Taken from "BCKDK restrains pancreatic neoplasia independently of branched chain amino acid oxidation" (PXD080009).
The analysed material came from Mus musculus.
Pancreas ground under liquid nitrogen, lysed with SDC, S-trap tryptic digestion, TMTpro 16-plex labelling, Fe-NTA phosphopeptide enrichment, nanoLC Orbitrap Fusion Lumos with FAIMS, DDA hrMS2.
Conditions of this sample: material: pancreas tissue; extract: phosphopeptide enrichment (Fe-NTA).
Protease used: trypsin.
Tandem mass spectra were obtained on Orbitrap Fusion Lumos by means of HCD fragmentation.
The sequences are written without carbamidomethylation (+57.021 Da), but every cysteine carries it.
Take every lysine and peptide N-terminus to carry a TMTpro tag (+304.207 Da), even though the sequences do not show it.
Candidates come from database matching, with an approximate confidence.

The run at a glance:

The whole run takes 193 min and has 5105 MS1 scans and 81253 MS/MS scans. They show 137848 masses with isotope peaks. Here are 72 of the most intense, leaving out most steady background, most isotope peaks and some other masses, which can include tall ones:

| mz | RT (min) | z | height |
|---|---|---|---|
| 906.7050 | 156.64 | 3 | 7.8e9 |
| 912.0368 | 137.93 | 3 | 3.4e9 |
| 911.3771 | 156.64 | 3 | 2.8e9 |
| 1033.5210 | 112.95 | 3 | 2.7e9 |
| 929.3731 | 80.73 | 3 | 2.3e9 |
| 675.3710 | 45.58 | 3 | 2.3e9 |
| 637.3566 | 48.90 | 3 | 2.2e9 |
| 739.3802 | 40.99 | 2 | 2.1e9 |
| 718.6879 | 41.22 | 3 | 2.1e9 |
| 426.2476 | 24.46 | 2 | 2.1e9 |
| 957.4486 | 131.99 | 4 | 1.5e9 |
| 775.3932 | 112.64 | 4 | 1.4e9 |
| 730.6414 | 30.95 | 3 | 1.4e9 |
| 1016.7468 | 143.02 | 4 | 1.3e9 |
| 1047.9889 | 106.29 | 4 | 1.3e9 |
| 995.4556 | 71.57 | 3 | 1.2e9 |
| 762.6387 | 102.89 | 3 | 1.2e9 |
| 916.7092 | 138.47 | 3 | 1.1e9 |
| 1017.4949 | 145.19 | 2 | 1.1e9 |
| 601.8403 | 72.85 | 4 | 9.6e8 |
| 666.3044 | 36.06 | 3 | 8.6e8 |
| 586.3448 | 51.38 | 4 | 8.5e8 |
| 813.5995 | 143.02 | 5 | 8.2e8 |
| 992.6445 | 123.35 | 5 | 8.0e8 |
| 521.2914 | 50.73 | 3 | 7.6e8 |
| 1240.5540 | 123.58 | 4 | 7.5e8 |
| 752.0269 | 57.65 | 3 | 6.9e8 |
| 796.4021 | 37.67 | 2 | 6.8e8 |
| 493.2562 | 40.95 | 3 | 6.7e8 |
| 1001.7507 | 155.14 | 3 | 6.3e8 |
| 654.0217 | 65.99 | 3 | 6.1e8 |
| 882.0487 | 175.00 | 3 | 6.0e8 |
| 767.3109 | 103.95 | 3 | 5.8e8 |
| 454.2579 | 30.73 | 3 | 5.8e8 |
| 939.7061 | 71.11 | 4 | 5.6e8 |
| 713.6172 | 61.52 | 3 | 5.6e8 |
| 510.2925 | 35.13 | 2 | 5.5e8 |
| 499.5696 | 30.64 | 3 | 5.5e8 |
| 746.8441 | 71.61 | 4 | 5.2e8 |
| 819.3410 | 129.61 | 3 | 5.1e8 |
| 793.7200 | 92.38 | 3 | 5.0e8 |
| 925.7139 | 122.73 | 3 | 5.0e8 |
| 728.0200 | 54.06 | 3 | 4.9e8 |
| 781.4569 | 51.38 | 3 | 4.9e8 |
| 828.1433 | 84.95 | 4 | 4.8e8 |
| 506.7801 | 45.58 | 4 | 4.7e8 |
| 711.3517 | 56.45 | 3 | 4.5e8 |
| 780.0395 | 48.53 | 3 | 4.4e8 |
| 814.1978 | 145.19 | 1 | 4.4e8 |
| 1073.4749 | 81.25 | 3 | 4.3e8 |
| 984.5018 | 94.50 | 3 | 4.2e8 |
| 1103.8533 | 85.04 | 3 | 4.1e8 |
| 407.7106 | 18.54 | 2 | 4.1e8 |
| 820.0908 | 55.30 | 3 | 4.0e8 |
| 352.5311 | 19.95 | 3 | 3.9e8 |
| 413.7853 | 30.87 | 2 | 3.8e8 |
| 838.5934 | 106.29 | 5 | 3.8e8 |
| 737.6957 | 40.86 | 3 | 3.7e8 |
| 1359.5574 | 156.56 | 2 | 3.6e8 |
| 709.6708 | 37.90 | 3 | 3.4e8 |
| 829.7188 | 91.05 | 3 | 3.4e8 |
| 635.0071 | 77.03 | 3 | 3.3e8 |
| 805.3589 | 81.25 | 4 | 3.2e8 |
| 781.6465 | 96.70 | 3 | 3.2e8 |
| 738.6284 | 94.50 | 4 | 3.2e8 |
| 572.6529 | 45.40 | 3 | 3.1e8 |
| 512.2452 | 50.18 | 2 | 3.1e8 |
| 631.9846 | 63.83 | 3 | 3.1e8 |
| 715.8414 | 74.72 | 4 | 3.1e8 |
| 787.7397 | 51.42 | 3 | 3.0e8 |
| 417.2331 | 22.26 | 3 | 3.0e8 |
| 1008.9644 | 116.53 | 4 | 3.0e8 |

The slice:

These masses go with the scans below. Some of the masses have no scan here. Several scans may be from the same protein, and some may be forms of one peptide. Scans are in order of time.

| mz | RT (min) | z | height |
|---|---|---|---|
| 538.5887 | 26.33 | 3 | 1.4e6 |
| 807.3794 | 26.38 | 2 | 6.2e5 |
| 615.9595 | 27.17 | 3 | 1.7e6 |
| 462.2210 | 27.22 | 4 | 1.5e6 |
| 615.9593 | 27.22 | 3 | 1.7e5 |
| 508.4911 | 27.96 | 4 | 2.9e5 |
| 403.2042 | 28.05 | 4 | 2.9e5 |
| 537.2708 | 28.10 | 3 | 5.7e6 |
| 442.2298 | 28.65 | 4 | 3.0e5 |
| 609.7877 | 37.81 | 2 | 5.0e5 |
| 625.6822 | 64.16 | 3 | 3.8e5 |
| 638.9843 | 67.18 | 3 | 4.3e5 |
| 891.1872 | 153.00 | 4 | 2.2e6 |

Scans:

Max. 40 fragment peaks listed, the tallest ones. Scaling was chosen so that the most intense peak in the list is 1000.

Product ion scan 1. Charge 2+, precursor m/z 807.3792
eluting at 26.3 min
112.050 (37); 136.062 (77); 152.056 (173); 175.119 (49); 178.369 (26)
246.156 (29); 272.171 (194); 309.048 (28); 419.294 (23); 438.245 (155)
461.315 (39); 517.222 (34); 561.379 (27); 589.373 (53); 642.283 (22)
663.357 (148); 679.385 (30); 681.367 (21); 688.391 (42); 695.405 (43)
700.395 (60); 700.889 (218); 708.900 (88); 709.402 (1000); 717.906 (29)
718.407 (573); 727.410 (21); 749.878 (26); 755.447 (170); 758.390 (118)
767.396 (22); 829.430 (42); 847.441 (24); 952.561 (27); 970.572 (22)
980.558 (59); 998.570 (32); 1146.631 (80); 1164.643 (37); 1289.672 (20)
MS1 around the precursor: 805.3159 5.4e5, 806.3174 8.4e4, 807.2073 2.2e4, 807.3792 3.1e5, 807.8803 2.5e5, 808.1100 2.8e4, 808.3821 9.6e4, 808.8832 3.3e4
Best candidate: RQPS(ph)PQPS(ph)PR
Estimated probability: 0.99
Could also be: none
Ion assignments:
y1	175.119
y2	272.171
y4-H3PO4	438.245
b1	461.315
a2	561.379
b2	589.373
y6-H3PO4	663.357
b4-H3PO4	755.447
precursor-H3PO4^2	758.390
b6-H3PO4	980.558

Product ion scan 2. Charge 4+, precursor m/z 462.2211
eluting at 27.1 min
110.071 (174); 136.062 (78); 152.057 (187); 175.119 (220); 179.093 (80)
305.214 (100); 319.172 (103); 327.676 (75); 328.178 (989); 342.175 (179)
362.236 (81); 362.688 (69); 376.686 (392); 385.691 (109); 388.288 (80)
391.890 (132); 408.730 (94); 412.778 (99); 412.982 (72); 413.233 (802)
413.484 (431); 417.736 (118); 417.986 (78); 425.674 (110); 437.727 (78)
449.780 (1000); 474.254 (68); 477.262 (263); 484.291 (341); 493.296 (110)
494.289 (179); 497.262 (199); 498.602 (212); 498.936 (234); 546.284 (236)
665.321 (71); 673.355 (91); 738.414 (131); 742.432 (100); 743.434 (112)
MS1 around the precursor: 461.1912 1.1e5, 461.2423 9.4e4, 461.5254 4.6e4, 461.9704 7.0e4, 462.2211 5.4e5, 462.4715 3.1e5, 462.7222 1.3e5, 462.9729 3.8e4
Best candidate: GDS(ph)HS(ph)PGHKR
Estimated probability: 0.99
Could also be: none
Ion assignments:
imm H	110.071
y1	175.119
cleaved tag	305.214
b4-H3PO4^2	342.175
b1	362.236
b5-H3PO4^2	425.674
precursor-H3PO4^4	437.727
y5^2	449.780
b2	477.262
y6-H3PO4^2	484.291
b3-H3PO4	546.284

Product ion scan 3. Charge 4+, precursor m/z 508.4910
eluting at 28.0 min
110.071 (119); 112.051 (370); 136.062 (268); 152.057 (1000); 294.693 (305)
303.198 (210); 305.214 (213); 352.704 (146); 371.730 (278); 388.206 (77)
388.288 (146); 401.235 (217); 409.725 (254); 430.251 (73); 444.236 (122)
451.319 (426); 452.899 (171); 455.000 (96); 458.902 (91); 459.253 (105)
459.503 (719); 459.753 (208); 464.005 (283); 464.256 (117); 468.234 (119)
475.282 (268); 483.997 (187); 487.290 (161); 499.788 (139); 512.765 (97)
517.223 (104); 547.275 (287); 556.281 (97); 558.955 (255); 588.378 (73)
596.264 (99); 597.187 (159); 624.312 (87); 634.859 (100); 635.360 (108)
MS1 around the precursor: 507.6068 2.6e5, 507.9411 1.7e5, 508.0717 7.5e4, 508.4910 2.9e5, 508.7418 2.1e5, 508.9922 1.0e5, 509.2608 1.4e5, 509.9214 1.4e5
Best candidate: GQRGDS(ph)HS(ph)PGHK
Estimated probability: 0.99
Could also be: none
Ion assignments:
imm H	110.071
y2^2	294.693
cleaved tag	305.214
y4^2	371.730
b5^2	409.725
b6-H3PO4^2	444.236
y1	451.319
precursor-H3PO4^4	483.997
b7-H3PO4^2	512.765
y2	588.378
b8-H3PO4^2	596.264

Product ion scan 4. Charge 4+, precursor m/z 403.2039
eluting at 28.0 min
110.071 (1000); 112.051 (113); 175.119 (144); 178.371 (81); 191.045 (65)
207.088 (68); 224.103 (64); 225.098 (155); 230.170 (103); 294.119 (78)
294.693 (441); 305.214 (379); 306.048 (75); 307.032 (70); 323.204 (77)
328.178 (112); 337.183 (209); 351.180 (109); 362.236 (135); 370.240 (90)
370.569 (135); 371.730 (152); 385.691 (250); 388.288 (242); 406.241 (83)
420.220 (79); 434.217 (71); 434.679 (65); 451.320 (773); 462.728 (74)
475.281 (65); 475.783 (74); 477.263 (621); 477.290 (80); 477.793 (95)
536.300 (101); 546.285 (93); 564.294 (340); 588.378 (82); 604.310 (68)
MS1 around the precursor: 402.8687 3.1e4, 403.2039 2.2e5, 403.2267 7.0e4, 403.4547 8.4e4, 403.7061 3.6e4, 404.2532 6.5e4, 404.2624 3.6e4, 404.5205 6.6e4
Compared with scan 3, the neutral mass is about 421.15 Da lighter. Recurring here: scan 3's y1, y2, y2^2 and y4^2.
Best candidate: GDSHS(ph)PGHK
Estimated probability: 0.99
Could also be: none
Ion assignments:
imm H	110.071
SH-H2O internal	207.088
SH internal	225.098
y2^2	294.693
cleaved tag	305.214
y3^2	323.204
b4^2	351.180
b1	362.236
y4^2	371.730
b5-H3PO4^2	385.691
y5-H3PO4^2	406.241
b6-H3PO4^2	434.217
b5^2	434.679
y1	451.320
b7-H3PO4^2	462.728
b2	477.263
a3	536.300
b3-H2O	546.285
b3	564.294
y2	588.378

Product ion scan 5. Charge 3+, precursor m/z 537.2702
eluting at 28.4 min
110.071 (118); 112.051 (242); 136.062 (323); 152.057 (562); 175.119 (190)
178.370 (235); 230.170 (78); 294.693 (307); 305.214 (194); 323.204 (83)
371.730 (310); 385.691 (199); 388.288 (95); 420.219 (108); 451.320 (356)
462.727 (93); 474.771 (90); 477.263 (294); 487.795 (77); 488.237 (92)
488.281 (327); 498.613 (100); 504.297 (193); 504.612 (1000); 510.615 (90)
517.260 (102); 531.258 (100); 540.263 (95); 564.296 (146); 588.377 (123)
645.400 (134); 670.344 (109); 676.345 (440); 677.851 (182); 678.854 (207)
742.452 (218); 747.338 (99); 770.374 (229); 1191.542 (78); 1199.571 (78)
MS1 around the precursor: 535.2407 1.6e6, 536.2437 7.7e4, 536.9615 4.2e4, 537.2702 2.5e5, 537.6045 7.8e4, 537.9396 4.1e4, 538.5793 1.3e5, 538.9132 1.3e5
The same neutral mass as scan 4, at another charge and at about the same time. Shared peaks include that scan's b2, b3, y1, y2, y2^2, y3^2 and y4^2.
Best candidate: GDSHS(ph)PGHK
Estimated probability: 0.99
Could also be: none
Ion assignments:
imm H	110.071
y2^2	294.693
cleaved tag	305.214
y3^2	323.204
y4^2	371.730
b5-H3PO4^2	385.691
y1	451.320
b7-H3PO4^2	462.727
y6-H3PO4^2	474.771
b2	477.263
precursor-H3PO4^3	504.612
b3	564.296
y2	588.377
y3	645.400
y4	742.452
b5-H3PO4	770.374

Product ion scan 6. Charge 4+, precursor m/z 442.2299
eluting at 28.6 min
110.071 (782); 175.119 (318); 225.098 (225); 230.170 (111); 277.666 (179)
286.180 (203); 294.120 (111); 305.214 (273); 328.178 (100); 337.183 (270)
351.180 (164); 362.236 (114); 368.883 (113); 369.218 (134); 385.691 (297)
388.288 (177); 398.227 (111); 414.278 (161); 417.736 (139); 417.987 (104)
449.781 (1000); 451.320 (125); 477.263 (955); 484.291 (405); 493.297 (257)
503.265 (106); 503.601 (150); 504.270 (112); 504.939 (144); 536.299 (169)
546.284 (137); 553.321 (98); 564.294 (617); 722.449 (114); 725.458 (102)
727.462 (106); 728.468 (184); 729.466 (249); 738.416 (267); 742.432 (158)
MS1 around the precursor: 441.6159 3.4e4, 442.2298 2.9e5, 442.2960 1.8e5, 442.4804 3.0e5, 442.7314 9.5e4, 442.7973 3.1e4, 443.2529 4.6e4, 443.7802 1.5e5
Relative to scan 2, this peptide measures about 79.96 Da lighter. Shared peaks include scan 2's b1, b2, y1 and y5^2.
Best candidate: GDSHS(ph)PGHKR
Estimated probability: 0.98
Could also be: none
Ion assignments:
imm H	110.071
y1	175.119
SH internal	225.098
cleaved tag	305.214
b4^2	351.180
b1	362.236
b5-H3PO4^2	385.691
precursor-H3PO4^4	417.736
precursor-H3PO4^4 isotope	417.987
y5^2	449.781
b2	477.263
y6-H3PO4^2	484.291
a3	536.299
b3-H2O	546.284
b3	564.294

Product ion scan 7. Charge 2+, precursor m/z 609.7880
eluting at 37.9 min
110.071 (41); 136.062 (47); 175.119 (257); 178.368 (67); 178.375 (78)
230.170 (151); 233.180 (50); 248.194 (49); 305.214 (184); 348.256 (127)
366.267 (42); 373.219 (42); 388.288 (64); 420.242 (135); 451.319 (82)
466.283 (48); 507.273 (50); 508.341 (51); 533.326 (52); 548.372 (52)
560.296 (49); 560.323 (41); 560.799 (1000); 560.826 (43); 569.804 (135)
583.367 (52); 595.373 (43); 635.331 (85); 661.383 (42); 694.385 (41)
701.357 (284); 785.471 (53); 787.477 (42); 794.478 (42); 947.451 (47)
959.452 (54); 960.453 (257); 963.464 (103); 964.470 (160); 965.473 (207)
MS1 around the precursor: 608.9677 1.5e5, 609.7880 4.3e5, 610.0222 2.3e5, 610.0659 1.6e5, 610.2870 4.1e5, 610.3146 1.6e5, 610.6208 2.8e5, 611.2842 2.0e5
Best candidate: DLQS(ph)SER
Estimated probability: 0.20
Could also be: DLQSS(ph)ER, 0.15
Ion assignments for the leading candidate:
y1	175.119
cleaved tag	305.214
b1	420.242
b2	533.326
precursor-H3PO4^2	560.799
b3	661.383
y6-H3PO4	701.357

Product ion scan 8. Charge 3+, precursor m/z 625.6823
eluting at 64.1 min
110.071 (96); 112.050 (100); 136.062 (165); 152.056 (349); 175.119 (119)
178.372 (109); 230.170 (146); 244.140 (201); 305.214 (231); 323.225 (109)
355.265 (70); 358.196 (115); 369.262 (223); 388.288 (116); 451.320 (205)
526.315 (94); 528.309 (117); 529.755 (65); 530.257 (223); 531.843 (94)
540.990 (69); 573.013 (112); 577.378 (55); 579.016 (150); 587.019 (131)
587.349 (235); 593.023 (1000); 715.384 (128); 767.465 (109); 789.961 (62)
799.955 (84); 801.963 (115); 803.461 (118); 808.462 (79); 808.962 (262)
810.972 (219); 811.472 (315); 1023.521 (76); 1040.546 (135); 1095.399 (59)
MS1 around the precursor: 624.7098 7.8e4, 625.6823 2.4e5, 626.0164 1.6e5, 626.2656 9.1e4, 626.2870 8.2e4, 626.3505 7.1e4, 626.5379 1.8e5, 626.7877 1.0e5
Best candidate: KPIDSLRDS(ph)R
Estimated probability: 0.90
Could also be: none
Ion assignments:
y1	175.119
y2-H3PO4	244.140
cleaved tag	305.214
y6-H3PO4^2	358.196
b1^2	369.262
b4^2	531.843
precursor-H3PO4^3	593.023
y6-H3PO4	715.384
b8^2	767.465
b9-H3PO4^2	801.963
y9-H3PO4	1040.546

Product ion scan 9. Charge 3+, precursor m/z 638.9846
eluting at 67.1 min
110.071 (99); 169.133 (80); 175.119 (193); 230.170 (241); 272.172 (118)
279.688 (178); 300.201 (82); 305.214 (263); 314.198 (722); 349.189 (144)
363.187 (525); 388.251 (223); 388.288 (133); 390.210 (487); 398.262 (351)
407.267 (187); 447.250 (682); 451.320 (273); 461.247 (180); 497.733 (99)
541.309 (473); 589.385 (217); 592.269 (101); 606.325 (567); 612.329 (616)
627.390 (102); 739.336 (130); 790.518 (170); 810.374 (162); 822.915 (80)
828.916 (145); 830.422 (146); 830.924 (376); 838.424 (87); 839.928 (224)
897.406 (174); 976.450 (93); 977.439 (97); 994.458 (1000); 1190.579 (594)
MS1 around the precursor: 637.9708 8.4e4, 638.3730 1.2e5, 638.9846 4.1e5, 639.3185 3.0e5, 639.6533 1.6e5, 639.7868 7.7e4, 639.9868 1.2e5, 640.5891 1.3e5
Best candidate: PRS(ph)PVPSAFSDQSR
Estimated probability: 0.99
Could also be: none
Ion assignments:
y1	175.119
b2^2	279.688
cleaved tag	305.214
b3-H3PO4^2	314.198
b3^2	363.187
y3	390.210
b5^2	461.247
y9^2	497.733
y5	592.269
precursor-H3PO4^3	606.325
b3-H3PO4	627.390
y6	739.336
y7	810.374
y8	897.406
y9-H2O	976.450
y9-NH3	977.439
y9	994.458
y11	1190.579

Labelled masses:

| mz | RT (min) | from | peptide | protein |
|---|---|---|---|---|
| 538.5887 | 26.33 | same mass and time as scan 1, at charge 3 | RQPS(ph)PQPS(ph)PR | Srrm2 |
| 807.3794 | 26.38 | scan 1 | RQPS(ph)PQPS(ph)PR | Srrm2 |
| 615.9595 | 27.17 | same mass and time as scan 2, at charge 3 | GDS(ph)HS(ph)PGHKR | Srrm2 |
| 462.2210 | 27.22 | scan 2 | GDS(ph)HS(ph)PGHKR | Srrm2 |
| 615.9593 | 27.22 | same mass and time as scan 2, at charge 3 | GDS(ph)HS(ph)PGHKR | Srrm2 |
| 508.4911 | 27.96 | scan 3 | GQRGDS(ph)HS(ph)PGHK | Srrm2 |
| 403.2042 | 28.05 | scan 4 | GDSHS(ph)PGHK | Srrm2 |
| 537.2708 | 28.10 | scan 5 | GDSHS(ph)PGHK | Srrm2 |
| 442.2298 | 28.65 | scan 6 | GDSHS(ph)PGHKR | Srrm2 |
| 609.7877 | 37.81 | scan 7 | DLQS(ph)SER (only a guess) | Srrm2, if the peptide is right |
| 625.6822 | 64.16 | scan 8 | KPIDSLRDS(ph)R | Srrm2 |
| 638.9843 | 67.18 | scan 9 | PRS(ph)PVPSAFSDQSR | Srrm2 |
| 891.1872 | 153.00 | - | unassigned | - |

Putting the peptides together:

- Scans 1, 2, 3, 4, 5, 6, 8 and 9: 6 peptides of Serine/arginine repetitive matrix protein 2 (Srrm2, Q8BTI8). These scans cover residues 2402-2415, 2634-2643, 2653-2662 and 2674-2686 of its 2703 residues. Scan 7 may belong here too.